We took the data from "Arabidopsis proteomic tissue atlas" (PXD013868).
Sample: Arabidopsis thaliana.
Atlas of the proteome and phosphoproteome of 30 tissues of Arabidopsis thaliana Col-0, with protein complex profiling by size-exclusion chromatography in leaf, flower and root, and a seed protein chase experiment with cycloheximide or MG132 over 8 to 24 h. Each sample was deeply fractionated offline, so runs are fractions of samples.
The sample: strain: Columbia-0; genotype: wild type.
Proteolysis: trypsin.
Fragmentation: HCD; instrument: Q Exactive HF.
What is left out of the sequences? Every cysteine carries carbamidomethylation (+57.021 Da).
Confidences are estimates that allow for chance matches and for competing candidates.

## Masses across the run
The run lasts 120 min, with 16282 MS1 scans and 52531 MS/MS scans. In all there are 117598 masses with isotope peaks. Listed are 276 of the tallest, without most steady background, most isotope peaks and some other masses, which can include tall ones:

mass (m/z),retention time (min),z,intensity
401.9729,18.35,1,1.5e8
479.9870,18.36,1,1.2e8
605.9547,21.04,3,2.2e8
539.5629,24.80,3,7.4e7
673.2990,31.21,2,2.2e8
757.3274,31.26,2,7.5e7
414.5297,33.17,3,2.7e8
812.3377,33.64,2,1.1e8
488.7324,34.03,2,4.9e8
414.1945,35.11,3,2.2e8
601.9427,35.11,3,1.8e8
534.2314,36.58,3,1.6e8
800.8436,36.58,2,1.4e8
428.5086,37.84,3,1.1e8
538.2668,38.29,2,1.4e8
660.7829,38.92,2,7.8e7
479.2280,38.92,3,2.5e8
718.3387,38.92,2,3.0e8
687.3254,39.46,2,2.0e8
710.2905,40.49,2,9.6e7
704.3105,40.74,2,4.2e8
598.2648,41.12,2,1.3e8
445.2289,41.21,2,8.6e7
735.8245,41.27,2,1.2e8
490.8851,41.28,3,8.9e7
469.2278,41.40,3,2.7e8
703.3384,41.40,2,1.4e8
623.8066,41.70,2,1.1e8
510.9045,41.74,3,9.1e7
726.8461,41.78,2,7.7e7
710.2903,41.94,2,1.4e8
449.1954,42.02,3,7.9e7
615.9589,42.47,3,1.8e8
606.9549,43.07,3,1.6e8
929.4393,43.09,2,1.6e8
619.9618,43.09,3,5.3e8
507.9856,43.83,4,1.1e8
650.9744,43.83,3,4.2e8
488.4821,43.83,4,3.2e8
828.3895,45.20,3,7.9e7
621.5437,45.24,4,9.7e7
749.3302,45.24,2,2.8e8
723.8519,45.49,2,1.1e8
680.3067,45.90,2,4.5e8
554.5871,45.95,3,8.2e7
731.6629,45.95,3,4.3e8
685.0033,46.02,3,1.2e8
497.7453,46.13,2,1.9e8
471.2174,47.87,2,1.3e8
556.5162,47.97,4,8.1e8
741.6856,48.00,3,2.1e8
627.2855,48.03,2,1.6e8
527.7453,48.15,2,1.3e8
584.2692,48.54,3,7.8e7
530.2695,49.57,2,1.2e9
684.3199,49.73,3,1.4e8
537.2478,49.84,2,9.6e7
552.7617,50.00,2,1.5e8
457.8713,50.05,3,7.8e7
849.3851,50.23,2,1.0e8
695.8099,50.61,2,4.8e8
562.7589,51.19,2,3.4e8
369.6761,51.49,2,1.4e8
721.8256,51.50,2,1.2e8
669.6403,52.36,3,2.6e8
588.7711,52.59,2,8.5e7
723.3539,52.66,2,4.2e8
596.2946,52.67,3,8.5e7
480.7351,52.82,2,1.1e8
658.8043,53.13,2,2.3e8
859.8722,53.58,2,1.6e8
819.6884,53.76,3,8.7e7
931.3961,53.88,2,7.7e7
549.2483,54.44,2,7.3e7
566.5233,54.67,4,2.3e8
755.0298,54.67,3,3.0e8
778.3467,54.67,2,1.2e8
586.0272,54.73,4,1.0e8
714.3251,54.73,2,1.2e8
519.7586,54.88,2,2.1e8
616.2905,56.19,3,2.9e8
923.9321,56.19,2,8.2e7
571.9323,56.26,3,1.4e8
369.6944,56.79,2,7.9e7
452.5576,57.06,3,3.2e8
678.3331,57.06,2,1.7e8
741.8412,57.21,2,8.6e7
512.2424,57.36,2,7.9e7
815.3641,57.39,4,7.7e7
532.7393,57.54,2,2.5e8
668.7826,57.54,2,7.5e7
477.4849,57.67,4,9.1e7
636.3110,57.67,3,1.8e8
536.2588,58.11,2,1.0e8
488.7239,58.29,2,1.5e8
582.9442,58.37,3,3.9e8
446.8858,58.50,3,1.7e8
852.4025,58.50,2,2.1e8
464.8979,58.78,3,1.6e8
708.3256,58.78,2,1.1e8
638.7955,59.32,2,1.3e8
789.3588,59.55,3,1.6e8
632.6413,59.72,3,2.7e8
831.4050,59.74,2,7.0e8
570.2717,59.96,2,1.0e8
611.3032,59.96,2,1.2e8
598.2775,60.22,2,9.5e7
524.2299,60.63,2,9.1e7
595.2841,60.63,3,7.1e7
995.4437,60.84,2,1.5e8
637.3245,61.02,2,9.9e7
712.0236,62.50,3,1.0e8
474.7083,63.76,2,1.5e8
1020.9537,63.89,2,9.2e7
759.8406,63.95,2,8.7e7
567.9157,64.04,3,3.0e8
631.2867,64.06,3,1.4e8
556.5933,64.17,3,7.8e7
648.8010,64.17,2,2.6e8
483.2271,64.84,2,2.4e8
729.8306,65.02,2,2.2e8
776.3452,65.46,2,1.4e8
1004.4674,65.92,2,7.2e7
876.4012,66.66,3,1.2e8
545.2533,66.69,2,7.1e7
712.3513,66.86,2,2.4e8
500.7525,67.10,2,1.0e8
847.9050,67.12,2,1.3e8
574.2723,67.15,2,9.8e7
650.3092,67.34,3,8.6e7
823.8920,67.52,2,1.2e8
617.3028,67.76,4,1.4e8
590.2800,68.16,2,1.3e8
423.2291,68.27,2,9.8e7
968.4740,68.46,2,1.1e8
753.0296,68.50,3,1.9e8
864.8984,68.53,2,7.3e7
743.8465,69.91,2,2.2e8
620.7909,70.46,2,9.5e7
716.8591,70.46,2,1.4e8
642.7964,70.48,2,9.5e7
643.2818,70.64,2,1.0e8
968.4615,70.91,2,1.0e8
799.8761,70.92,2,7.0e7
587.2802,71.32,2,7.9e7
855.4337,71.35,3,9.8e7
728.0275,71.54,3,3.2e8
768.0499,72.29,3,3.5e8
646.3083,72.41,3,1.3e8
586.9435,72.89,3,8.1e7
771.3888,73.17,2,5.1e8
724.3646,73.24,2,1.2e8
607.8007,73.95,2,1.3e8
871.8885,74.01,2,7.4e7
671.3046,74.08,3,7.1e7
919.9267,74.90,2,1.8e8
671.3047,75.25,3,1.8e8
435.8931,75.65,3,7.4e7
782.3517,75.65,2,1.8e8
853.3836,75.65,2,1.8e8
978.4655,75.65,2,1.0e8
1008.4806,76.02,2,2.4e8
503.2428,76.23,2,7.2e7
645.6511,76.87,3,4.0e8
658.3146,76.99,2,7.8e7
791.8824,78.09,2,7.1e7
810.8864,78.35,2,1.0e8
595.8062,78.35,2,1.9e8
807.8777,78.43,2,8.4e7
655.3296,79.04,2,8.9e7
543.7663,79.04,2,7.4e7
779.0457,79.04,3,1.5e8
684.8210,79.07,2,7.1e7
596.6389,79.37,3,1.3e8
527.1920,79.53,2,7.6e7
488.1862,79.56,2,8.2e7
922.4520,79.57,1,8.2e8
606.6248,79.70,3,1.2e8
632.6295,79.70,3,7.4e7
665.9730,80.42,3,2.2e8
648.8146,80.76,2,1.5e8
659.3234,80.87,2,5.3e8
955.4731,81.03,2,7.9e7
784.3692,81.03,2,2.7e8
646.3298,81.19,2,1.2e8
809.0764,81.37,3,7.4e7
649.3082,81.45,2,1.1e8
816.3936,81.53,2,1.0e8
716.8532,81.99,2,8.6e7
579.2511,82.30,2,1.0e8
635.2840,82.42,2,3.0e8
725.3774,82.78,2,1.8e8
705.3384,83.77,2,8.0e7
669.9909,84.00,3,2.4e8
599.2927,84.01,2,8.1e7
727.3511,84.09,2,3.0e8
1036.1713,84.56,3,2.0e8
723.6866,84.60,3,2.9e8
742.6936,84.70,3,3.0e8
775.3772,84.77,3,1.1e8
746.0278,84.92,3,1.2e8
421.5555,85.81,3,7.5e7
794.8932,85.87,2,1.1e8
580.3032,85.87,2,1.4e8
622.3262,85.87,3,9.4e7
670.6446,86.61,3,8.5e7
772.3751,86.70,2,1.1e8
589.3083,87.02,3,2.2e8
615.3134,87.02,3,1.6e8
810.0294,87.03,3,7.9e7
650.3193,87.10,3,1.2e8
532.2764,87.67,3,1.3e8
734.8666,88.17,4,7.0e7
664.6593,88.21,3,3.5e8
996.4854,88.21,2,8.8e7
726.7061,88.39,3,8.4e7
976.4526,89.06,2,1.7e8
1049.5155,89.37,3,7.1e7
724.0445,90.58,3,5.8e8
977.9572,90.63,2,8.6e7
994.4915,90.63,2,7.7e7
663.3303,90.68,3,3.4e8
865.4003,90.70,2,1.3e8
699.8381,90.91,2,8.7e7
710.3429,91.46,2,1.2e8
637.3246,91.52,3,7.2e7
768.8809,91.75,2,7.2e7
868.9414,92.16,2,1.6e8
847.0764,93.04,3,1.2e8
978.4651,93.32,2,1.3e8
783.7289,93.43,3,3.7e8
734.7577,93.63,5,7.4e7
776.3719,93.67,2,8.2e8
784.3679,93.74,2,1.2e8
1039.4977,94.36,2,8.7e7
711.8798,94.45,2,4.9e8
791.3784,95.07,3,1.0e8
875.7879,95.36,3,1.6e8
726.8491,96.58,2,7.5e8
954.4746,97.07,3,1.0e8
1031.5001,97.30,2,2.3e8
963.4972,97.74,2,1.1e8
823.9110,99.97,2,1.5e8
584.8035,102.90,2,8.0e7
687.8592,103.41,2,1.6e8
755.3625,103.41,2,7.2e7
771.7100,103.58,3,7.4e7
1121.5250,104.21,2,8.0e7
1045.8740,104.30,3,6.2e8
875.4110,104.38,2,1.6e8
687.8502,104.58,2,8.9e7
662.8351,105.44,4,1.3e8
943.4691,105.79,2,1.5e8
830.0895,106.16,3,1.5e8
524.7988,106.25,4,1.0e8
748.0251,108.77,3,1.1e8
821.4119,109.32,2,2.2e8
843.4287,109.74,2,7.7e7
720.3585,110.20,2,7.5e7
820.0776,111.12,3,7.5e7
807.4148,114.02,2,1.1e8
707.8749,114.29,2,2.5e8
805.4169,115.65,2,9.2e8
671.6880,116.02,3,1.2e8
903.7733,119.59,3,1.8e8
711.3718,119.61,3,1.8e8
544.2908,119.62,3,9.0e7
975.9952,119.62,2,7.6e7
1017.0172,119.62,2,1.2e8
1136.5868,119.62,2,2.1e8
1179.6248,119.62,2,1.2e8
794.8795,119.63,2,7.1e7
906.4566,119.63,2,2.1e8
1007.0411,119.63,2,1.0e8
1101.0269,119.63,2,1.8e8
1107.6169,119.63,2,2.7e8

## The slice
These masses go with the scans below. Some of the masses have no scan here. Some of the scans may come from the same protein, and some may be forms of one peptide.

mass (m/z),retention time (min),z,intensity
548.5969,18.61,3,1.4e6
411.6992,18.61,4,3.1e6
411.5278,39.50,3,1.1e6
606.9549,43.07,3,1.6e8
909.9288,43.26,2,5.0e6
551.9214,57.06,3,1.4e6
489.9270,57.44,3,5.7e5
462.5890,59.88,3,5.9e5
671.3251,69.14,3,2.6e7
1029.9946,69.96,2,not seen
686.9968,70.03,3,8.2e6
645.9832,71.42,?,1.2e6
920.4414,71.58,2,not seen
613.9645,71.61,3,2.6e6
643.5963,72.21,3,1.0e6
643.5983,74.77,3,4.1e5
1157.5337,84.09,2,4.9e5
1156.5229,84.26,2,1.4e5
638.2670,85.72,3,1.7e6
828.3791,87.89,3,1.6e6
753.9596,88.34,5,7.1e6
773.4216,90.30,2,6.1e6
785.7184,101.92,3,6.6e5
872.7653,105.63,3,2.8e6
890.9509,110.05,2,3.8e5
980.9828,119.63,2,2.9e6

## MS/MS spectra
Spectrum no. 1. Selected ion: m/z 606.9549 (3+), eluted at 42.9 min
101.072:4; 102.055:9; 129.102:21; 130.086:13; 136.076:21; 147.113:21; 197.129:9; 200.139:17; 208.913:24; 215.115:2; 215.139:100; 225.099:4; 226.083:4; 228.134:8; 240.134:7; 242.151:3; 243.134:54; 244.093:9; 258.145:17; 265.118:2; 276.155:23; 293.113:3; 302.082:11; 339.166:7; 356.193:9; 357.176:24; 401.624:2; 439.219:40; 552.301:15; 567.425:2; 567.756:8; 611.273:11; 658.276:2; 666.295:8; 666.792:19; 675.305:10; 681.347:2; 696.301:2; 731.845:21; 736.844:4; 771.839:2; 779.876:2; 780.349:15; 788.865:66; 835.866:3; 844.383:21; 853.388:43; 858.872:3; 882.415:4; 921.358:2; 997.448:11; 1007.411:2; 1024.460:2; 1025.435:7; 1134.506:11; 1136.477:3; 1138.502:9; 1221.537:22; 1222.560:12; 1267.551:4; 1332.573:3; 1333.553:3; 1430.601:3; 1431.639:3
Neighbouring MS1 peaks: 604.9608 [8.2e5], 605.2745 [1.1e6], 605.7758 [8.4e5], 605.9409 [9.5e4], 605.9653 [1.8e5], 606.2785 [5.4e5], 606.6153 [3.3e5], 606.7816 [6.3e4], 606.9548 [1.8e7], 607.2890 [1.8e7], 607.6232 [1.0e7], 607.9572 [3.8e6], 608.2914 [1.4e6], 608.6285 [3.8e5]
Annotated peaks:
| m/z | ion |
|---|---|
| 147.113 | y1 +K |
| 276.155 | y2 +E |
| 439.219 | y3 +Y |
| 552.301 | y4 +I |
| 681.347 | y5 +E |
| 882.415 | y7 +NS |
| 997.448 | y8 +D |
| 1134.506 | y9 +H |
| 567.756 | y9++ |
| 1221.537 | y10 +S |
| 611.273 | y10++ |
| 675.305 | y11++ +Q |
| 731.845 | y12++ +L |
| 788.865 | y13++ +N |
| 853.388 | y14++ +E |
| 243.134 | b2 +IE |
| 357.176 | b3 +N |
| 1138.502 | b10 |
| 1267.551 | b11 +E |
| 129.102 | y1-H2O |
| 130.086 | y1-NH3 |
| 258.145 | y2-H2O |
| 1332.573 | y11-NH3 |
| 666.295 | y11-H2O++ |
| 666.792 | y11-NH3++ |
| 780.349 | y13-NH3++ |
| 844.383 | y14-H2O++ |
| 339.166 | b3-H2O |
| 215.139 | a2 |
| 200.139 | internal NL-CO |
| 225.099 | internal SH |
| 226.083 | internal EN-H2O |
| 228.134 | internal NL |
| 242.151 | internal LQ |
| 244.093 | internal EN |
| 265.118 | internal YE-CO |
| 293.113 | internal YE |
| 356.193 | internal NLQ |
| 101.072 | immonium Q |
| 102.055 | immonium E |
| 136.076 | immonium Y |
Proposed sequence: IENLQSHDNSEIYEK (confidence 99%)

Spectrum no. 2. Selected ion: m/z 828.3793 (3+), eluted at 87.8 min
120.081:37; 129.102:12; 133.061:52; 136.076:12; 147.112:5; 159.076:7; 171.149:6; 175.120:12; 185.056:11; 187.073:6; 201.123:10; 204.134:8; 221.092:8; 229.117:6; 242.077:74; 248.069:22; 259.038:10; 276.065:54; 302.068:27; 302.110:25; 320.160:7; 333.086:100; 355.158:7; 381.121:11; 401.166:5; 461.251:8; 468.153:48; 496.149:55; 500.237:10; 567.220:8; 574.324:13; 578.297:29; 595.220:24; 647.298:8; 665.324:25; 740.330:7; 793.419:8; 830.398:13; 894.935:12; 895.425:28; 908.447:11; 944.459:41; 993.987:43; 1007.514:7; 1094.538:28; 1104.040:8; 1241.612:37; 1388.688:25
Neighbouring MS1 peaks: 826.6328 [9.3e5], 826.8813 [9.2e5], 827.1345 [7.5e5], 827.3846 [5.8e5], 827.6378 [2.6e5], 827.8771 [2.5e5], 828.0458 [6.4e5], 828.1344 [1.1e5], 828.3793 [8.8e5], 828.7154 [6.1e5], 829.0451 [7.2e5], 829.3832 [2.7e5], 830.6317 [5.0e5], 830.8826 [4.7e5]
Annotated peaks:
| m/z | ion |
|---|---|
| 147.112 | y1 +K |
| 204.134 | y2 +G |
| 578.297 | y5 +PNY |
| 665.324 | y6 +S |
| 793.419 | y7 +K |
| 908.447 | y8 +D |
| 1007.514 | y9 +V |
| 1094.538 | y10 +S |
| 1241.612 | y11 +F |
| 1388.688 | y12 +F |
| 830.398 | y15++ +GDV |
| 894.935 | y16++ +E |
| 944.459 | y17++ +V |
| 993.987 | y18++ +V |
| 1104.040 | y20++ +GY |
| 276.065 | b2 +DC |
| 333.086 | b3 +G |
| 496.149 | b4 +Y |
| 595.220 | b5 +V |
| 129.102 | y1-H2O |
| 248.069 | a2 |
| 468.153 | a4 |
| 567.220 | a5 |
| 159.076 | internal EG-CO |
| 187.073 | internal EG |
| 201.123 | internal VE-CO |
| 221.092 | internal GY |
| 229.117 | internal VE |
| 320.160 | internal GYV |
| 381.121 | internal CGY |
| 401.166 | internal VEGD |
| 120.081 | immonium F |
| 136.076 | immonium Y |
Proposed sequence: DCGYVVEGDVFFSVDKSPNYGK picked at isotope +1 (confidence 99%)

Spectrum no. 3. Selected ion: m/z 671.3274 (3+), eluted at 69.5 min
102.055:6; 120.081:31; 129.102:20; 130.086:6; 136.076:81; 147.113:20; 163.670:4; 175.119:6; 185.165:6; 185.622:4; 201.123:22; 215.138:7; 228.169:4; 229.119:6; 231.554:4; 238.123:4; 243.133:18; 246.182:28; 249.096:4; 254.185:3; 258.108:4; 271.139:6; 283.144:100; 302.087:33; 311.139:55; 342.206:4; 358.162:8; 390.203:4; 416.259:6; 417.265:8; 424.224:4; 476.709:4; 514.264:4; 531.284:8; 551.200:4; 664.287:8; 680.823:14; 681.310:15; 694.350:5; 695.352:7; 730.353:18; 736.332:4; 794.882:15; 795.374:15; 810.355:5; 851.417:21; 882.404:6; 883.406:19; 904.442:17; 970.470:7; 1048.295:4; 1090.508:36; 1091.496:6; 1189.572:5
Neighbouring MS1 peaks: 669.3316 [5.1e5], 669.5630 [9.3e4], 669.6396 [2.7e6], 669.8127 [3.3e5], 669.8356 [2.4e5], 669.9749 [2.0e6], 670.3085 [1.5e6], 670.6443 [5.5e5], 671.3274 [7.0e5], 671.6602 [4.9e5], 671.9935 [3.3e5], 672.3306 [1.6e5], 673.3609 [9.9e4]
Annotated peaks:
| m/z | ion |
|---|---|
| 147.113 | y1 +K |
| 246.182 | y2 +V |
| 904.442 | y8 |
| 1090.508 | y10 +GE |
| 1189.572 | y11 +V |
| 680.823 | y13++ +GN |
| 730.353 | y14++ +V |
| 794.882 | y15++ +E |
| 851.417 | y16++ +L |
| 311.139 | b2 +YF |
| 424.224 | b3 +L |
| 129.102 | y1-H2O |
| 130.086 | y1-NH3 |
| 228.169 | y2-H2O |
| 1091.496 | b10-NH3 |
| 283.144 | a2 |
| 201.123 | internal EV-CO |
| 215.138 | internal LE-CO |
| 229.119 | internal EV |
| 243.133 | internal LE |
| 271.139 | internal VGN |
| 342.206 | internal LEV |
| 390.203 | internal FLE |
| 102.055 | immonium E |
| 120.081 | immonium F |
| 136.076 | immonium Y |
Proposed sequence: YFLEVGNVGEGEDNKDVK (confidence 99%)

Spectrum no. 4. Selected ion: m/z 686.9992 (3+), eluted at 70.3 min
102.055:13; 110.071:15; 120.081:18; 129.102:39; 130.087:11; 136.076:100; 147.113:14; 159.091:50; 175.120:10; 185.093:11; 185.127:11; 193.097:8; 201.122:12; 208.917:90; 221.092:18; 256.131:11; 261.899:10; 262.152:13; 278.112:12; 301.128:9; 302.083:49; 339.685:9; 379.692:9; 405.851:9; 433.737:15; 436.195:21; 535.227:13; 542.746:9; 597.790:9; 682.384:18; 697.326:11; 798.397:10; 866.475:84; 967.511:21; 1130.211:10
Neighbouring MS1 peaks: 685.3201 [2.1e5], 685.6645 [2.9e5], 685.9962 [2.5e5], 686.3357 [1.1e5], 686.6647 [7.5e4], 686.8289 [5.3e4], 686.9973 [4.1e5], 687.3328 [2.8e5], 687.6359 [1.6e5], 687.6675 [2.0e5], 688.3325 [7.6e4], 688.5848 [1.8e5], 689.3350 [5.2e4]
Annotated peaks:
| m/z | ion |
|---|---|
| 147.113 | y1 +K |
| 682.384 | y6 |
| 866.475 | y8 +PS |
| 433.737 | y8++ |
| 967.511 | y9 +T |
| 798.397 | y15++ |
| 221.092 | b2 +YG |
| 278.112 | b3 +G |
| 535.227 | b5 +WA |
| 129.102 | y1-H2O |
| 130.087 | y1-NH3 |
| 597.790 | y11-NH3++ |
| 697.326 | y13-H2O++ |
| 193.097 | a2 |
| 185.127 | internal AL |
| 201.122 | internal SI |
| 301.128 | internal GGW |
| 102.055 | immonium E |
| 110.071 | immonium H |
| 136.076 | immonium Y |
| 159.091 | immonium W |
Proposed sequence: YGGWALAEDETPSPHSITK (confidence 90%)

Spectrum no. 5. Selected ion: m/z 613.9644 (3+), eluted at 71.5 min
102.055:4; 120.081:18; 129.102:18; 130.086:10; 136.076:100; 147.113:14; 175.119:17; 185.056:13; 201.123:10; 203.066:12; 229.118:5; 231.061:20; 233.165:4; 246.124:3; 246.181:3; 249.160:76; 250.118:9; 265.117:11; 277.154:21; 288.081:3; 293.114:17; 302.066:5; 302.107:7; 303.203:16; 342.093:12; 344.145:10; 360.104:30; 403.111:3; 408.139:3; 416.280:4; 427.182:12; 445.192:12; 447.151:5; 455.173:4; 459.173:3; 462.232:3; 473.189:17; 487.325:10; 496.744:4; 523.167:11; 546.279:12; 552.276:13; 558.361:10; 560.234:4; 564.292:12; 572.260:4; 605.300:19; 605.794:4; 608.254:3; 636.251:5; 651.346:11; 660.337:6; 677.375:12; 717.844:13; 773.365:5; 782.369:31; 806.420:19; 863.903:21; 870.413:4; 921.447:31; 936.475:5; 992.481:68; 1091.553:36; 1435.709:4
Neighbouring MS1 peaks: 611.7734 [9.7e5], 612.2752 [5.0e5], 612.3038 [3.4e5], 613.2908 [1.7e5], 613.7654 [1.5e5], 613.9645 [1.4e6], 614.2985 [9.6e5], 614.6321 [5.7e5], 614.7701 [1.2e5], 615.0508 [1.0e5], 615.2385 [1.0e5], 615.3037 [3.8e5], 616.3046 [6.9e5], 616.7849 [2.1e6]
Annotated peaks:
| m/z | ion |
|---|---|
| 175.119 | y1 +R |
| 564.292 | y4 +CTK |
| 677.375 | y5 +L |
| 806.420 | y6 +E |
| 921.447 | y7 +D |
| 992.481 | y8 +A |
| 496.744 | y8++ |
| 1091.553 | y9 +V |
| 546.279 | y9++ |
| 660.337 | y11++ +DI |
| 717.844 | y12++ +D |
| 782.369 | y13++ +E |
| 863.903 | y14++ +Y |
| 277.154 | b2 +IY |
| 636.251 | b5 +EDD |
| 773.365 | y13-H2O++ |
| 249.160 | a2 |
| 608.254 | a5 |
| 201.123 | internal DI-CO |
| 203.066 | internal DD-CO |
| 229.118 | internal DI |
| 231.061 | internal DD |
| 265.117 | internal YE-CO |
| 293.114 | internal YE |
| 342.093 | internal EDD-H2O |
| 344.145 | internal DDI |
| 360.104 | internal EDD |
| 408.139 | internal YED |
| 473.189 | internal EDDI |
| 523.167 | internal YEDD |
| 102.055 | immonium E |
| 136.076 | immonium Y |
Proposed sequence: IYEDDIVADELCTKR (confidence 99%)

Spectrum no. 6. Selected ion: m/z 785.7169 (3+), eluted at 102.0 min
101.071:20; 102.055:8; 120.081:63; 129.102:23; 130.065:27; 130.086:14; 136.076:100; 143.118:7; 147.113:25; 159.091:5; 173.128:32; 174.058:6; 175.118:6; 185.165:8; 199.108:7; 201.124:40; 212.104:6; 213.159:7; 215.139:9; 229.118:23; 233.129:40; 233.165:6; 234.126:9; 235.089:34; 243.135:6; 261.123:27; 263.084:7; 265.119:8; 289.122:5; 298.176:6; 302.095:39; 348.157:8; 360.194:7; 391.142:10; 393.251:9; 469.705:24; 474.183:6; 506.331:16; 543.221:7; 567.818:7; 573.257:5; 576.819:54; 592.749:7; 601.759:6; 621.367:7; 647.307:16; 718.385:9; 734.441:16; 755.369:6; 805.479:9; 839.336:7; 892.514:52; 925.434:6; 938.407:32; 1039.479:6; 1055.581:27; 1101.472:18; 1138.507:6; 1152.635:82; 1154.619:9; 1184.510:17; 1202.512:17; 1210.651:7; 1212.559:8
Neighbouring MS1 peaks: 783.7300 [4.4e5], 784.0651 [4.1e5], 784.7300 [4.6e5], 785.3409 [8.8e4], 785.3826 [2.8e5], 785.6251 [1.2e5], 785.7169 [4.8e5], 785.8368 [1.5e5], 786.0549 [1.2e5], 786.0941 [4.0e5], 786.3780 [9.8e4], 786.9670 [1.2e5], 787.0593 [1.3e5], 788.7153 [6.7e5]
Annotated peaks:
| m/z | ion |
|---|---|
| 147.113 | y1 +K |
| 393.251 | y3 +FV |
| 506.331 | y4 +I |
| 621.367 | y5 +D |
| 734.441 | y6 +L |
| 805.479 | y7 +A |
| 892.514 | y8 +S |
| 1055.581 | y9 +Y |
| 1152.635 | y10 +P |
| 576.819 | y10++ |
| 938.407 | b8 |
| 469.705 | b8++ |
| 1101.472 | b9 +Y |
| 1202.512 | b10 +T |
| 601.759 | b10++ |
| 129.102 | y1-H2O |
| 130.086 | y1-NH3 |
| 567.818 | y10-H2O++ |
| 1184.510 | b10-H2O |
| 592.749 | b10-H2O++ |
| 199.108 | internal TP |
| 201.124 | internal LD-CO |
| 229.118 | internal LD |
| 233.129 | internal PY-CO |
| 261.123 | internal PY |
| 265.119 | internal YT |
| 348.157 | internal PYS |
| 647.307 | internal PYSALD |
| 120.081 | immonium F |
| 136.076 | immonium Y |
Proposed sequence: VPHM(+15.99)LDNDYTPYSALDIFVK picked at isotope +1 (confidence 98%)

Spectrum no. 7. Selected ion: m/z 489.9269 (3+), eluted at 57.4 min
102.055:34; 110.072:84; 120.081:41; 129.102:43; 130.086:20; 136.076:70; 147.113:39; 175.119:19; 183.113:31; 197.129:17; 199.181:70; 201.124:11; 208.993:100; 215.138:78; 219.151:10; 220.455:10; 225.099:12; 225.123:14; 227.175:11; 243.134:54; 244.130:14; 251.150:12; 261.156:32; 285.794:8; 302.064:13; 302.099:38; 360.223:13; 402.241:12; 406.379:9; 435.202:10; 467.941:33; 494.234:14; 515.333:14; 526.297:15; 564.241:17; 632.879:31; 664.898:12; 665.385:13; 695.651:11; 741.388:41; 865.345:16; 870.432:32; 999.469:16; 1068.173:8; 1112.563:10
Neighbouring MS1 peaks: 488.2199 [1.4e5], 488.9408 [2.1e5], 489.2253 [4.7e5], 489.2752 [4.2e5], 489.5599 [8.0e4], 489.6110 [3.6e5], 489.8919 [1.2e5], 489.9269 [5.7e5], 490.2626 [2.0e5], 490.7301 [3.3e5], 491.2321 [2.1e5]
Annotated peaks:
| m/z | ion |
|---|---|
| 147.113 | y1 +K |
| 526.297 | y4 +EHL |
| 741.388 | y6 +SQ |
| 870.432 | y7 +E |
| 999.469 | y8 +E |
| 1112.563 | y9 +L |
| 227.175 | b2 +IL |
| 129.102 | y1-H2O |
| 130.086 | y1-NH3 |
| 199.181 | a2 |
| 102.055 | immonium E |
| 110.072 | immonium H |
Proposed sequence: ILELEESQEHLK (confidence 99%)

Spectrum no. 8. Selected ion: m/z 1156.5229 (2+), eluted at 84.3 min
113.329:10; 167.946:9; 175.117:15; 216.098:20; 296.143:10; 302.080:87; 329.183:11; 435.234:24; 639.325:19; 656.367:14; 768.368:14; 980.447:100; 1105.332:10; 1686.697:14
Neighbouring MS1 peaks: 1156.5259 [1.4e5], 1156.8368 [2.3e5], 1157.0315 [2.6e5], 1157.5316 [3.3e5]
Annotated peaks:
| m/z | ion |
|---|---|
| 175.117 | y1 +R |
| 435.234 | y3 +PY |
| 639.325 | y5 +GF |
| 768.368 | y6 +E |
| 980.447 | y8 +PD |
| 216.098 | b2 +NT |
| 329.183 | b3 +L |
Proposed sequence: NTLQGLSDM(+15.99)QDLPDEGFPYR (confidence 90%)

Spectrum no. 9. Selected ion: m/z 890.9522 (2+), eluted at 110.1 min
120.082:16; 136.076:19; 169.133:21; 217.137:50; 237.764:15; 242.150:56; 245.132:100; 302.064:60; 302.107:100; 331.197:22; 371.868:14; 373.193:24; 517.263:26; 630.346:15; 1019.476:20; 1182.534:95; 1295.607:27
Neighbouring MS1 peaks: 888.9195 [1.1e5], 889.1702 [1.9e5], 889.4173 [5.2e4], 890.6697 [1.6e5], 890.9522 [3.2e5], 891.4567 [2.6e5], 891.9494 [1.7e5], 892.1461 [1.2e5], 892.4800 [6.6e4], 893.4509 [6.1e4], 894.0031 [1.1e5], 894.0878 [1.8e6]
Annotated peaks:
| m/z | ion |
|---|---|
| 331.197 | y3 +SPK |
| 517.263 | y5 +GE |
| 630.346 | y6 +I |
| 1019.476 | y9 +EEM |
| 1182.534 | y10 +Y |
| 1295.607 | y11 +L |
| 245.132 | b2 +LM |
| 217.137 | a2 |
| 242.150 | internal LQ |
| 373.193 | internal MLQ |
| 136.076 | immonium Y |
Proposed sequence: LMLQLYEEMIGESPK (confidence 90%)

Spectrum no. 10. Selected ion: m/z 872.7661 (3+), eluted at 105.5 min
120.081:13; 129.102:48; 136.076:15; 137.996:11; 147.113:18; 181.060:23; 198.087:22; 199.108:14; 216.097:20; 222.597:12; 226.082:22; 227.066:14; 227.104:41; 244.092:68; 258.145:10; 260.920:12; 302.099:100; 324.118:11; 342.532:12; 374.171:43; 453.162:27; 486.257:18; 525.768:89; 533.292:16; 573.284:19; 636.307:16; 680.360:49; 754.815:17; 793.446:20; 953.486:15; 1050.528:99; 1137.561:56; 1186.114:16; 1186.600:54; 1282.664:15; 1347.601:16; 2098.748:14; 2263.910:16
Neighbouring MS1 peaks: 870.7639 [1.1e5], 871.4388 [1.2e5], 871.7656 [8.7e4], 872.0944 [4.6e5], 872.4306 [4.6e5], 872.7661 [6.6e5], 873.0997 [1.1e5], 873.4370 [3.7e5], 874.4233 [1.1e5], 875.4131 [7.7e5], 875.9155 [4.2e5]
Annotated peaks:
| m/z | ion |
|---|---|
| 147.113 | y1 +K |
| 533.292 | y5 |
| 680.360 | y6 +F |
| 793.446 | y7 +I |
| 1050.528 | y9 +PC |
| 525.768 | y9++ |
| 1137.561 | y10 +S |
| 244.092 | b2 +QD |
| 129.102 | y1-H2O |
| 258.145 | y2-H2O |
| 226.082 | b2-H2O |
| 227.066 | b2-NH3 |
| 324.118 | b3-NH3 |
| 453.162 | b4-NH3 |
| 1347.601 | b11-NH3 |
| 216.097 | a2 |
| 199.108 | internal PE-CO |
| 227.104 | internal PE |
| 374.171 | internal PEF |
| 486.257 | internal LKED |
| 636.307 | internal PEFYV |
| 120.081 | immonium F |
| 136.076 | immonium Y |
Proposed sequence: QDPEFYVLKEDISPCIFGSIEK picked at isotope +2 (confidence 90%)

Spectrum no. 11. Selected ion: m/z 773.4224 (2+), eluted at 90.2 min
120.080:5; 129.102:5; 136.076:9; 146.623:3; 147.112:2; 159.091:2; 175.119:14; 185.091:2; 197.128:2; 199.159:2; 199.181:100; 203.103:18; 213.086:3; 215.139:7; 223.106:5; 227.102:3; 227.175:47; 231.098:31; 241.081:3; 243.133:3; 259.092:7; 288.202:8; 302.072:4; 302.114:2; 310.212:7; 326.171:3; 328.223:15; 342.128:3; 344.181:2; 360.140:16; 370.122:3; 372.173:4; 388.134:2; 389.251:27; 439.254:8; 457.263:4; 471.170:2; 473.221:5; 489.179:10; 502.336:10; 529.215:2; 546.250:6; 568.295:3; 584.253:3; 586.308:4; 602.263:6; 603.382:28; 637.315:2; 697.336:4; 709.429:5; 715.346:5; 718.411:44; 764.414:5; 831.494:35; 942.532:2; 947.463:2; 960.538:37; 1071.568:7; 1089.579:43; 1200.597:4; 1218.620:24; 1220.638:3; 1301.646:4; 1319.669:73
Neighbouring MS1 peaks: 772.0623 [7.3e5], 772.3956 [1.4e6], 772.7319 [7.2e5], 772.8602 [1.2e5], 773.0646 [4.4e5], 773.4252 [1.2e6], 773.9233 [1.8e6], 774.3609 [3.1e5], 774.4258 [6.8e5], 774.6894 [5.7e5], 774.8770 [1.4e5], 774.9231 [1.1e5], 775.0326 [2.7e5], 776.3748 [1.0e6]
Annotated peaks:
| m/z | ion |
|---|---|
| 175.119 | y1 +R |
| 288.202 | y2 +L |
| 389.251 | y3 +T |
| 502.336 | y4 +I |
| 603.382 | y5 +T |
| 718.411 | y6 +D |
| 831.494 | y7 +L |
| 960.538 | y8 +E |
| 1089.579 | y9 +E |
| 1218.620 | y10 +E |
| 1319.669 | y11 +T |
| 227.175 | b2 +LI |
| 328.223 | b3 +T |
| 457.263 | b4 +E |
| 586.308 | b5 +E |
| 715.346 | b6 +E |
| 942.532 | y8-H2O |
| 1071.568 | y9-H2O |
| 310.212 | b3-H2O |
| 439.254 | b4-H2O |
| 568.295 | b5-H2O |
| 697.336 | b6-H2O |
| 199.181 | a2 |
| 764.414 | precursor-H2O++ |
| 197.128 | internal IT-H2O |
| 203.103 | internal TE-CO |
| 213.086 | internal TE-H2O |
| 215.139 | internal IT |
| 231.098 | internal TE |
| 241.081 | internal EE-H2O |
| 243.133 | internal EL |
| 259.092 | internal EE |
| 326.171 | internal ITE-H2O |
| 342.128 | internal TEE-H2O |
| 344.181 | internal ITE |
| 360.140 | internal TEE |
| 370.122 | internal EEE-H2O |
| 388.134 | internal EEE |
| 473.221 | internal ITEE |
| 489.179 | internal TEEE |
Proposed sequence: LITEEELDTITLR (confidence 99%)

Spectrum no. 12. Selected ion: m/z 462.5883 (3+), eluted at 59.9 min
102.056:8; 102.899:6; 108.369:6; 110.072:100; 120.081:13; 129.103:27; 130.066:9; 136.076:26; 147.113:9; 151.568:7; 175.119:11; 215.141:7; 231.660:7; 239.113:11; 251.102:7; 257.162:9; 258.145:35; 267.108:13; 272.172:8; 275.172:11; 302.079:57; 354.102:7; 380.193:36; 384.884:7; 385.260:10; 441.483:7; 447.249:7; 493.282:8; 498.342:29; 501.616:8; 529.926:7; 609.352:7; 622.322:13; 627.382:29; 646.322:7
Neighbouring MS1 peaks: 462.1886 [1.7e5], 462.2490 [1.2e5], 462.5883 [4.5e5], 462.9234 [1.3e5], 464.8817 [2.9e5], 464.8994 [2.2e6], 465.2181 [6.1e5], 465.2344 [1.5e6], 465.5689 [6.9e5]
Annotated peaks:
| m/z | ion |
|---|---|
| 175.119 | y1 +R |
| 272.172 | y2 +P |
| 385.260 | y3 +L |
| 498.342 | y4 +L |
| 627.382 | y5 +E |
| 447.249 | y7++ +EH |
| 267.108 | b2 +HE |
| 380.193 | b3 +L |
| 493.282 | b4 +L |
| 622.322 | b5 +E |
| 239.113 | a2 |
| 102.056 | immonium E |
| 110.072 | immonium H |
Proposed sequence: HELLEHELLPR (confidence 99%)

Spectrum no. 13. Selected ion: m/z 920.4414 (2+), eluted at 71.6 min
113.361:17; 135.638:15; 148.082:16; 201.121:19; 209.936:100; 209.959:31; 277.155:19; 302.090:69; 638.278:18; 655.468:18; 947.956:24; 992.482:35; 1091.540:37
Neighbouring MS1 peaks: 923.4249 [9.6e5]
Same neutral mass as scan 5, at another charge and at about the same time. Recurring here: that scan's b2, y8 and y9.
Annotated peaks:
| m/z | ion |
|---|---|
| 992.482 | y8 |
| 1091.540 | y9 +V |
| 277.155 | b2 +IY |
Proposed sequence: IYEDDIVADELCTKR (confidence 60%)

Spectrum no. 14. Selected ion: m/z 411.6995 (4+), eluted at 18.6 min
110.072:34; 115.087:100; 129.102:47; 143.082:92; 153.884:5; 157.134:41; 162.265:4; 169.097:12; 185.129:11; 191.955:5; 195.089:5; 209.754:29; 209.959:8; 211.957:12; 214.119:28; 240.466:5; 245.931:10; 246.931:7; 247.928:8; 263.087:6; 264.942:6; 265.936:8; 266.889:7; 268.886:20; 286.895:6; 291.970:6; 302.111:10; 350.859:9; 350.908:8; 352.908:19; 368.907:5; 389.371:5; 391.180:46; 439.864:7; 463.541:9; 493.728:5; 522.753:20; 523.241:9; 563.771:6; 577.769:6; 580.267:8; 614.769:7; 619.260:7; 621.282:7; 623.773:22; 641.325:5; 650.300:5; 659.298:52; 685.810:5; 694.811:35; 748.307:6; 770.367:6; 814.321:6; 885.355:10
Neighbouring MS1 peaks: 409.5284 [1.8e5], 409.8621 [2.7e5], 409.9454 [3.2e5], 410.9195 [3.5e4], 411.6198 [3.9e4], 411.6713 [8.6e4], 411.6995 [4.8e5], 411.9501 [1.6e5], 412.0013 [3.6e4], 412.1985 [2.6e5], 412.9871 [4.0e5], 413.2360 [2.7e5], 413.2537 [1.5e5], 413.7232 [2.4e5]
Annotated peaks:
| m/z | ion |
|---|---|
| 263.087 | y2 +DE |
| 391.180 | y3 +K |
| 641.325 | y5 +HI |
| 770.367 | y6 +E |
| 522.753 | y8++ +HH |
| 580.267 | y9++ +D |
| 623.773 | y10++ +S |
| 659.298 | y11++ +A |
| 439.864 | y11+++ |
| 694.811 | y12++ +A |
| 463.541 | y12+++ |
| 185.129 | b2 +IA |
| 614.769 | y10-H2O++ |
| 650.300 | y11-H2O++ |
| 685.810 | y12-H2O++ |
| 157.134 | a2 |
| 214.119 | internal AAA |
| 110.072 | immonium H |
Proposed sequence: IAAAASDHHEHIKDE (confidence 99%)

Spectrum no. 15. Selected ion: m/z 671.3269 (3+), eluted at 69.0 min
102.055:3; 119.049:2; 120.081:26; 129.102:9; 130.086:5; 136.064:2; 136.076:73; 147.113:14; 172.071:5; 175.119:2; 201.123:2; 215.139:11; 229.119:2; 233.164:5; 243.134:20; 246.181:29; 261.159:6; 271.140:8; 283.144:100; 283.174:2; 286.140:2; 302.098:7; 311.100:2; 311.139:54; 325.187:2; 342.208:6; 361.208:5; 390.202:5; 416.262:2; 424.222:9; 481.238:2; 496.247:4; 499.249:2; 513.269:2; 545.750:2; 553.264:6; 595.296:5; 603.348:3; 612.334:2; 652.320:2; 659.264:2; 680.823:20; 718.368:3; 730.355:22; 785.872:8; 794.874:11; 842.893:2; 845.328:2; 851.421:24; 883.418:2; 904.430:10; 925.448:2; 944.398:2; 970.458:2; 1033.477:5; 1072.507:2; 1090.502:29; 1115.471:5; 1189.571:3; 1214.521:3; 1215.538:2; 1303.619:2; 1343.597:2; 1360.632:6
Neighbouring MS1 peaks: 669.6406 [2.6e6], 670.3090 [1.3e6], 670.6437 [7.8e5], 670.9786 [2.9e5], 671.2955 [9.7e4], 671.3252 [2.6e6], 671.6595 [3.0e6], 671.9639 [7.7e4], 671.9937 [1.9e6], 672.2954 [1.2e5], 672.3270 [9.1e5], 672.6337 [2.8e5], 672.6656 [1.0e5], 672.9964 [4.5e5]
Same precursor as scan 3. Shared peaks include scan 3's y2, y8, y10, y11, y13++, y14++, y15++ and y16++.
Annotated peaks:
| m/z | ion |
|---|---|
| 147.113 | y1 +K |
| 246.181 | y2 +V |
| 361.208 | y3 +D |
| 603.348 | y5 +NK |
| 718.368 | y6 +D |
| 904.430 | y8 +GE |
| 1033.477 | y9 +E |
| 1090.502 | y10 +G |
| 545.750 | y10++ |
| 1189.571 | y11 +V |
| 595.296 | y11++ |
| 1303.619 | y12 +N |
| 652.320 | y12++ |
| 1360.632 | y13 +G |
| 680.823 | y13++ |
| 730.355 | y14++ +V |
| 794.874 | y15++ +E |
| 851.421 | y16++ +L |
| 311.139 | b2 +YF |
| 424.222 | b3 +L |
| 553.264 | b4 +E |
| 129.102 | y1-H2O |
| 130.086 | y1-NH3 |
| 1343.597 | y13-NH3 |
| 785.872 | y15-H2O++ |
| 842.893 | y16-NH3++ |
| 283.144 | a2 |
| 172.071 | internal GN |
| 201.123 | internal EV-CO |
| 215.139 | internal LE-CO |
| 229.119 | internal EV |
| 233.164 | internal FL-CO |
| 243.134 | internal LE |
| 261.159 | internal FL |
| 271.140 | internal VGN |
| 286.140 | internal EVG |
| 302.098 | internal GED |
| 390.202 | internal FLE |
| 102.055 | immonium E |
| 120.081 | immonium F |
| 136.076 | immonium Y |
Proposed sequence: YFLEVGNVGEGEDNKDVK (confidence 99%)

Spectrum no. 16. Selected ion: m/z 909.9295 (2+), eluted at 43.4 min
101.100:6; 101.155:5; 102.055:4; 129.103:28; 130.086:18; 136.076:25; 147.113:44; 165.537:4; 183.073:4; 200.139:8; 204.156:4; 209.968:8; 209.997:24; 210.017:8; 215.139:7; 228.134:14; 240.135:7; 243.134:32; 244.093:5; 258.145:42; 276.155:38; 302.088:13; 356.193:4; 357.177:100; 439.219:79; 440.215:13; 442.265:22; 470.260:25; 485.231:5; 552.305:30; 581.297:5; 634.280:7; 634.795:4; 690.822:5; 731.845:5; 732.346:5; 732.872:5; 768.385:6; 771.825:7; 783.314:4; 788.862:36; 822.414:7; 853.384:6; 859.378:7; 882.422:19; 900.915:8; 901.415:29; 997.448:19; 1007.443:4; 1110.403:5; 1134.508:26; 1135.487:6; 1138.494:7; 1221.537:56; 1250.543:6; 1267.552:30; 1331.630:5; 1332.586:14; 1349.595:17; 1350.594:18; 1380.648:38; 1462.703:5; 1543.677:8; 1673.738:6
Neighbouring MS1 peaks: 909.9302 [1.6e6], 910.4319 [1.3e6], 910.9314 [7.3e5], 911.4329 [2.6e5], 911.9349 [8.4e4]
Same neutral mass as scan 1, in a different charge state and at about the same time. Recurring here: that scan's y4, y7, y8, y9, y10, y12++, y13++ and y14++.
Annotated peaks:
| m/z | ion |
|---|---|
| 147.113 | y1 +K |
| 276.155 | y2 +E |
| 439.219 | y3 +Y |
| 552.305 | y4 +I |
| 768.385 | y6 +SE |
| 882.422 | y7 +N |
| 997.448 | y8 +D |
| 1134.508 | y9 +H |
| 1221.537 | y10 +S |
| 1349.595 | y11 +Q |
| 731.845 | y12++ +L |
| 788.862 | y13++ +N |
| 853.384 | y14++ +E |
| 243.134 | b2 +IE |
| 357.177 | b3 +N |
| 470.260 | b4 +L |
| 822.414 | b7 +QSH |
| 1267.552 | b11 |
| 634.280 | b11++ |
| 1380.648 | b12 +I |
| 690.822 | b12++ |
| 129.103 | y1-H2O |
| 130.086 | y1-NH3 |
| 258.145 | y2-H2O |
| 581.297 | b5-NH3 |
| 215.139 | a2 |
| 442.265 | a4 |
| 900.915 | precursor-H2O++ |
| 901.415 | precursor-NH3++ |
| 200.139 | internal NL-CO |
| 228.134 | internal NL |
| 244.093 | internal EN |
| 356.193 | internal NLQ |
| 102.055 | immonium E |
| 136.076 | immonium Y |
| 732.346 | y12++ iso1 |
| 1350.594 | y11 iso1 |
Proposed sequence: IENLQSHDNSEIYEK (confidence 99%)

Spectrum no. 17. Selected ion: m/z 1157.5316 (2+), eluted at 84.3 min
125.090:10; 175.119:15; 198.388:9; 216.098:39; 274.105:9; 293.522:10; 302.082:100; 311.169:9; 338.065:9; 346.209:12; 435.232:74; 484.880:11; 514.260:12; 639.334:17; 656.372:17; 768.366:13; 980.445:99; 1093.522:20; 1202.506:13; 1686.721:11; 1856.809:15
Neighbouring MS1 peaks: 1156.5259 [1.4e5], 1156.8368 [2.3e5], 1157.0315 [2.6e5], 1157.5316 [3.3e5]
Annotated peaks:
| m/z | ion |
|---|---|
| 175.119 | y1 +R |
| 435.232 | y3 +PY |
| 639.334 | y5 +GF |
| 768.366 | y6 +E |
| 980.445 | y8 +PD |
| 1093.522 | y9 +L |
| 216.098 | b2 +NT |
| 514.260 | b5 +LQG |
| 311.169 | b3-H2O |
| 1202.506 | b11-NH3 |
Proposed sequence: NTLQGLSDM(+15.99)QDLPDEGFPYR picked at isotope +2 (confidence 90%)

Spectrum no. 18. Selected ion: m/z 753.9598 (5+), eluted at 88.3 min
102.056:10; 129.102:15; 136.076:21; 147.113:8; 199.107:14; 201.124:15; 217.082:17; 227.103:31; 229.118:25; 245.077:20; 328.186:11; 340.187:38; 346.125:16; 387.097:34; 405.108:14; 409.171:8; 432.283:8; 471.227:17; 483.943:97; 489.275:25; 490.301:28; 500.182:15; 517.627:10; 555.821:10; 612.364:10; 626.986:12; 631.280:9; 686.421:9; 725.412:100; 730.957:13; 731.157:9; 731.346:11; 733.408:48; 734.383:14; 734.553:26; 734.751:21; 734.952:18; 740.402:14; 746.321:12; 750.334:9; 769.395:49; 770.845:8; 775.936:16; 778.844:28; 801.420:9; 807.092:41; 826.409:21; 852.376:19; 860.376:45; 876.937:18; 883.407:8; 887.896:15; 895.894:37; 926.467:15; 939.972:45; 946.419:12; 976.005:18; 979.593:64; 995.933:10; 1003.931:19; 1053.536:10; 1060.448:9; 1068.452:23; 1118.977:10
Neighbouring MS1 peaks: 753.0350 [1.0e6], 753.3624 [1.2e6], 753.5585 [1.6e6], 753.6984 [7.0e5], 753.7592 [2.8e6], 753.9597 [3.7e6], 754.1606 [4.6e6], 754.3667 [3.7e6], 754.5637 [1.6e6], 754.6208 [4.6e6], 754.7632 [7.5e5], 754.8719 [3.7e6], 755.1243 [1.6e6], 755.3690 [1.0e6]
Annotated peaks: -
Proposed sequence: none found

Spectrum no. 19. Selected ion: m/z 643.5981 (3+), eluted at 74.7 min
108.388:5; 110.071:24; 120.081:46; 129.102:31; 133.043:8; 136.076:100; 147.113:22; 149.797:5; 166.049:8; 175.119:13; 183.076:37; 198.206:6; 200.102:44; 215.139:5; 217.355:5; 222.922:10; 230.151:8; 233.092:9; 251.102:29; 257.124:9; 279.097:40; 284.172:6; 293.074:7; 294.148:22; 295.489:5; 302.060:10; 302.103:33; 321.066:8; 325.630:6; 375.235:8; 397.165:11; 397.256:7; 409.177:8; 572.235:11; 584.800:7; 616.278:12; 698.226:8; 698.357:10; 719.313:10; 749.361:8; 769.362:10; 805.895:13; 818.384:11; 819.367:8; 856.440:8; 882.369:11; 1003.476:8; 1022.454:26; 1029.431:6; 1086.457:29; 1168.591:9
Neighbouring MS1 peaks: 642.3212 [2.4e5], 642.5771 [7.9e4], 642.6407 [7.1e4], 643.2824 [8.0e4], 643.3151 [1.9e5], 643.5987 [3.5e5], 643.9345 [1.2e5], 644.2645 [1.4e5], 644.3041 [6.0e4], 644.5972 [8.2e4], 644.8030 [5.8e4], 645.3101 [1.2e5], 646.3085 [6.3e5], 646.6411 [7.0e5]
Annotated peaks:
| m/z | ion |
|---|---|
| 147.113 | y1 +K |
| 284.172 | y2 +H |
| 397.256 | y3 +L |
| 698.357 | y5 +WD |
| 856.440 | y7 +SA |
| 1003.476 | y8 +M(+15.99) |
| 616.278 | y10++ +PM |
| 279.097 | b2 +YD |
| 698.226 | b5 +VCC |
| 129.102 | y1-H2O |
| 251.102 | a2 |
| 110.071 | immonium H |
| 133.043 | immonium C(cam) |
| 136.076 | immonium Y |
Proposed sequence: YDVCCPMM(+15.99)SAWDLHK (confidence 85%); else YDVCCPM(+15.99)MSAWDLHK (confidence 15%)
The peaks do not settle the modification site.
Probably co-isolated: AQGFYFYDM(+15.99)K [z=2] - b2 200.102, b3 257.124, y2 294.148, y3 409.177, y4 572.235, y6 882.369, y7 1029.431, y8 1086.457

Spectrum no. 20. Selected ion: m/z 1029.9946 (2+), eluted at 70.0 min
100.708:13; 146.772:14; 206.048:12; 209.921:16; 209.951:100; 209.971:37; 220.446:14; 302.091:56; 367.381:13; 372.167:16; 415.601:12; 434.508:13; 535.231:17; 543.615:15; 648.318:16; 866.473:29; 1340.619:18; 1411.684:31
Annotated peaks:
| m/z | ion |
|---|---|
| 866.473 | y8 |
| 1340.619 | y12 |
| 1411.684 | y13 +A |
| 535.231 | b5 |
| 648.318 | b6 +L |
| 372.167 | internal GGWA |
Proposed sequence: YGGWALAEDETPSPHSITK (confidence 60%)

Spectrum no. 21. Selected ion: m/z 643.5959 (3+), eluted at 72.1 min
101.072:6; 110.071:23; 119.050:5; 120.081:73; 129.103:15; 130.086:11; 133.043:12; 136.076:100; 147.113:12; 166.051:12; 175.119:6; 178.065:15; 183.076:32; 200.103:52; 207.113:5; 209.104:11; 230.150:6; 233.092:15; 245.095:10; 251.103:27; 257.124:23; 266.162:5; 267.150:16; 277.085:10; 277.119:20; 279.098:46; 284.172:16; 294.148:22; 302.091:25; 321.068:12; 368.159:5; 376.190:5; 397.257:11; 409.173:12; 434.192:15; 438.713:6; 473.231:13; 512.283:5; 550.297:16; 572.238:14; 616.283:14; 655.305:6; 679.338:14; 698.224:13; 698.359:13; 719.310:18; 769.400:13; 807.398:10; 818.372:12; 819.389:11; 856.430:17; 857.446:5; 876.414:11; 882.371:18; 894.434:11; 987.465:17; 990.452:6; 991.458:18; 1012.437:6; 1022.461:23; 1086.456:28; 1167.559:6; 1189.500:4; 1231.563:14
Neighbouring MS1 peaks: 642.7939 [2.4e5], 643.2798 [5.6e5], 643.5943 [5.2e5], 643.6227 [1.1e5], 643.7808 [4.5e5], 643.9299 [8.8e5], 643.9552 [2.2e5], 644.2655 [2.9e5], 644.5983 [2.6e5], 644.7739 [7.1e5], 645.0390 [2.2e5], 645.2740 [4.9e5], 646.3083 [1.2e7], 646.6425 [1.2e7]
Same precursor as scan 19, but 3 min earlier. A modification may sit on another residue here, which would move the fragments between the two sites. The peaks in common include that scan's b2, b5, y1, y2, y3, y5, y7 and y10++.
Annotated peaks:
| m/z | ion |
|---|---|
| 147.113 | y1 +K |
| 284.172 | y2 +H |
| 397.257 | y3 +L |
| 512.283 | y4 +D |
| 698.359 | y5 +W |
| 769.400 | y6 +A |
| 856.430 | y7 +S |
| 987.465 | y8 +M |
| 1231.563 | y10 +PM(+15.99) |
| 616.283 | y10++ |
| 279.098 | b2 +YD |
| 698.224 | b5 +VCC |
| 129.103 | y1-H2O |
| 130.086 | y1-NH3 |
| 266.162 | y2-H2O |
| 267.150 | y2-NH3 |
| 1167.559 | y10-CH4SO |
| 251.103 | a2 |
| 110.071 | immonium H |
| 133.043 | immonium C(cam) |
| 136.076 | immonium Y |
Proposed sequence: YDVCCPM(+15.99)MSAWDLHK (confidence 90%); else YDVCCPMM(+15.99)SAWDLHK (confidence 10%)
The peaks do not settle the modification site.
Probably co-isolated: AQGFYFYDM(+15.99)K [z=2] - b2 200.103, b3 257.124, y2 294.148, y3 409.173, y4 572.238, y5 719.310, y6 882.371, y8 1086.456

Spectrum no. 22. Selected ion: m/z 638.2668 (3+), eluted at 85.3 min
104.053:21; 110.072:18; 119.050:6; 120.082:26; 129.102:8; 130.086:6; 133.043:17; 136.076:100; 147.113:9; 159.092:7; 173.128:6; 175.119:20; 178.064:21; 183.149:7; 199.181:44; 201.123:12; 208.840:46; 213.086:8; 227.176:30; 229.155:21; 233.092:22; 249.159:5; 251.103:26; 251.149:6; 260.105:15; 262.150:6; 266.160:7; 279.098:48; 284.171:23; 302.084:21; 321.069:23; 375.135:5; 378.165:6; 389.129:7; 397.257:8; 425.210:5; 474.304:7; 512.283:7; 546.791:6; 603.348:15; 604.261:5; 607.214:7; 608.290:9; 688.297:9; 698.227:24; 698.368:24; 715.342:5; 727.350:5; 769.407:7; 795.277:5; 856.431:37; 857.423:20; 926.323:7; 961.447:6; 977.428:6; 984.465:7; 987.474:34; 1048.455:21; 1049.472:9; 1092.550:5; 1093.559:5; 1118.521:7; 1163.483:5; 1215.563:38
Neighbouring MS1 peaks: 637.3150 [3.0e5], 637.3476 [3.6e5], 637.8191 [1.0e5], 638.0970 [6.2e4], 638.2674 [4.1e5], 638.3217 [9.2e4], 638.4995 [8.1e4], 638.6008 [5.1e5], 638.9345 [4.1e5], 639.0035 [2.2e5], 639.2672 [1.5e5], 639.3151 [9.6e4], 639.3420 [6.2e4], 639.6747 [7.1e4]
Against scan 21, this peptide measures about 15.99 Da lighter. The peaks in common include that scan's y1, y2, y3, y4, y5, y6, y7 and y8. Moved by the same mass, divided by the ion's charge: scan 21's y10 to 1215.563, y10++ to 608.290.
Annotated peaks:
| m/z | ion |
|---|---|
| 147.113 | y1 +K |
| 284.171 | y2 +H |
| 397.257 | y3 +L |
| 512.283 | y4 +D |
| 698.368 | y5 +W |
| 769.407 | y6 +A |
| 856.431 | y7 +S |
| 987.474 | y8 +M |
| 1118.521 | y9 +M |
| 1215.563 | y10 +P |
| 608.290 | y10++ |
| 688.297 | y11++ +C |
| 279.098 | b2 +YD |
| 378.165 | b3 +V |
| 698.227 | b5 +CC |
| 795.277 | b6 +P |
| 926.323 | b7 +M |
| 129.102 | y1-H2O |
| 130.086 | y1-NH3 |
| 266.160 | y2-H2O |
| 251.103 | a2 |
| 251.149 | internal LH |
| 260.105 | internal VC |
| 321.069 | internal CC |
| 375.135 | internal DVC |
| 389.129 | internal CPM |
| 104.053 | immonium M |
| 110.072 | immonium H |
| 133.043 | immonium C(cam) |
| 136.076 | immonium Y |
| 159.092 | immonium W |
Proposed sequence: YDVCCPMMSAWDLHK (confidence 99%)

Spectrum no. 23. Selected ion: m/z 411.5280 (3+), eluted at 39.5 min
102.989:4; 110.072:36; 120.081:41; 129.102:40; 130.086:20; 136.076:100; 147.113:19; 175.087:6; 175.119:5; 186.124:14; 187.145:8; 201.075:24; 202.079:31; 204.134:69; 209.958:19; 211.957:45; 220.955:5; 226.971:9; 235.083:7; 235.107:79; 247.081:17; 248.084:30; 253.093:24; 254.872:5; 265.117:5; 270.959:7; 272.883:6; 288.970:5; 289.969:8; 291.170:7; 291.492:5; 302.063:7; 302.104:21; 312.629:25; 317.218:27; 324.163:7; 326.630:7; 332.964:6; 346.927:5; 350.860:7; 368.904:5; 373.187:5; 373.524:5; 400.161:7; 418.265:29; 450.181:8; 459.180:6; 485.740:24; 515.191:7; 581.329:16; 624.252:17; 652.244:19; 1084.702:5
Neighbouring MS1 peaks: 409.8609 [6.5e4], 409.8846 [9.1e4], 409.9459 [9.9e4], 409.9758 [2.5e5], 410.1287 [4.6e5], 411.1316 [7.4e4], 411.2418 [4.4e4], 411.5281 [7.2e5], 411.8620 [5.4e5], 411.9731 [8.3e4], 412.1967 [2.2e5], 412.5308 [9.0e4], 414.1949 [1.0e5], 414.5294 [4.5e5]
Annotated peaks:
| m/z | ion |
|---|---|
| 147.113 | y1 +K |
| 204.134 | y2 +G |
| 317.218 | y3 +I |
| 418.265 | y4 +T |
| 581.329 | y5 +Y |
| 291.170 | y5++ |
| 485.740 | y8++ +HDH |
| 324.163 | y8+++ |
| 373.187 | y9+++ +F |
| 400.161 | b3 +DFH |
| 515.191 | b4 +D |
| 652.244 | b5 +H |
| 326.630 | b5++ |
| 129.102 | y1-H2O |
| 130.086 | y1-NH3 |
| 186.124 | y2-H2O |
| 235.107 | a2 |
| 624.252 | a5 |
| 253.093 | internal HD |
| 265.117 | internal YT |
| 110.072 | immonium H |
| 120.081 | immonium F |
| 136.076 | immonium Y |
| 373.524 | y9+++ iso1 |
Proposed sequence: DFHDHYTIGK (confidence 99%)

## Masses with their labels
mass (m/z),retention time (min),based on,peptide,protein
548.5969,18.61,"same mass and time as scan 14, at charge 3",IAAAASDHHEHIKDE,PHOS34
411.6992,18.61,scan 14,IAAAASDHHEHIKDE,PHOS34
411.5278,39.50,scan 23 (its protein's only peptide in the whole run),DFHDHYTIGK,CPK28 (rests on one peptide)
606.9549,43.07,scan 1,IENLQSHDNSEIYEK,IMPA2
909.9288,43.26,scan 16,IENLQSHDNSEIYEK,IMPA2
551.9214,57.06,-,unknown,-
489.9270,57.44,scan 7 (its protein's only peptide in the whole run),ILELEESQEHLK,non-specific serine/threonine protein kinase (Q9C902) (rests on one peptide)
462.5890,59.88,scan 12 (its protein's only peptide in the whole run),HELLEHELLPR,Bromo domain-containing protein (A0A5S9YCR6) (rests on one peptide)
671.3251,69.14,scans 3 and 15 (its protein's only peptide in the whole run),YFLEVGNVGEGEDNKDVK,At2g40430 (rests on one peptide)
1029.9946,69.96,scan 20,YGGWALAEDETPSPHSITK (uncertain),"SLH domain-containing protein (Q9LI75), if the peptide is right"
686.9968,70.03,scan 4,YGGWALAEDETPSPHSITK,SLH domain-containing protein (Q9LI75)
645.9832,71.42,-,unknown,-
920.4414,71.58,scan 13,IYEDDIVADELCTKR (uncertain),"SLH domain-containing protein (Q9LI75), if the peptide is right"
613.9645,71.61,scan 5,IYEDDIVADELCTKR,SLH domain-containing protein (Q9LI75)
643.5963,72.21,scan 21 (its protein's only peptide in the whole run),YDVCCPM(+15.99)MSAWDLHK (site uncertain),PIP (rests on one peptide)
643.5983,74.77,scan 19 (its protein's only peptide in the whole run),YDVCCPMM(+15.99)SAWDLHK (site uncertain),PIP (rests on one peptide)
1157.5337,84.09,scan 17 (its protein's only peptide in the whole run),NTLQGLSDM(+15.99)QDLPDEGFPYR picked at isotope +2,Nodulin-like protein (O80784) (rests on one peptide)
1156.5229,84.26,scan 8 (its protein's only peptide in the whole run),NTLQGLSDM(+15.99)QDLPDEGFPYR,Nodulin-like protein (O80784) (rests on one peptide)
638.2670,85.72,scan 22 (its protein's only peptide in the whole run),YDVCCPMMSAWDLHK,PIP (rests on one peptide)
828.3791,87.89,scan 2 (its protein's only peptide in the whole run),DCGYVVEGDVFFSVDKSPNYGK picked at isotope +1,At5g38830 (rests on one peptide)
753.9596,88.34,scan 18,unknown,-
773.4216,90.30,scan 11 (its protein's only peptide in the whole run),LITEEELDTITLR,hypothetical protein (A0A7G2E5P5) (rests on one peptide)
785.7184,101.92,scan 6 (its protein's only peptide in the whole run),VPHM(+15.99)LDNDYTPYSALDIFVK picked at isotope +1,T10O22.24 (Q9LM23) (rests on one peptide)
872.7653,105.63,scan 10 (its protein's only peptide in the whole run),QDPEFYVLKEDISPCIFGSIEK picked at isotope +2,AXS2 (rests on one peptide)
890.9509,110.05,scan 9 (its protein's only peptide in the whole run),LMLQLYEEMIGESPK,Uncharacterized protein (A0A5S9S4G5) (rests on one peptide)
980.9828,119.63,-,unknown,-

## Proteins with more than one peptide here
- Scans 4 and 5: 2 peptides of SLH domain-containing protein (Q9LI75). These scans cover residues 62-80 and 203-217 of its 567 residues. Scans 13 and 20 may belong here too.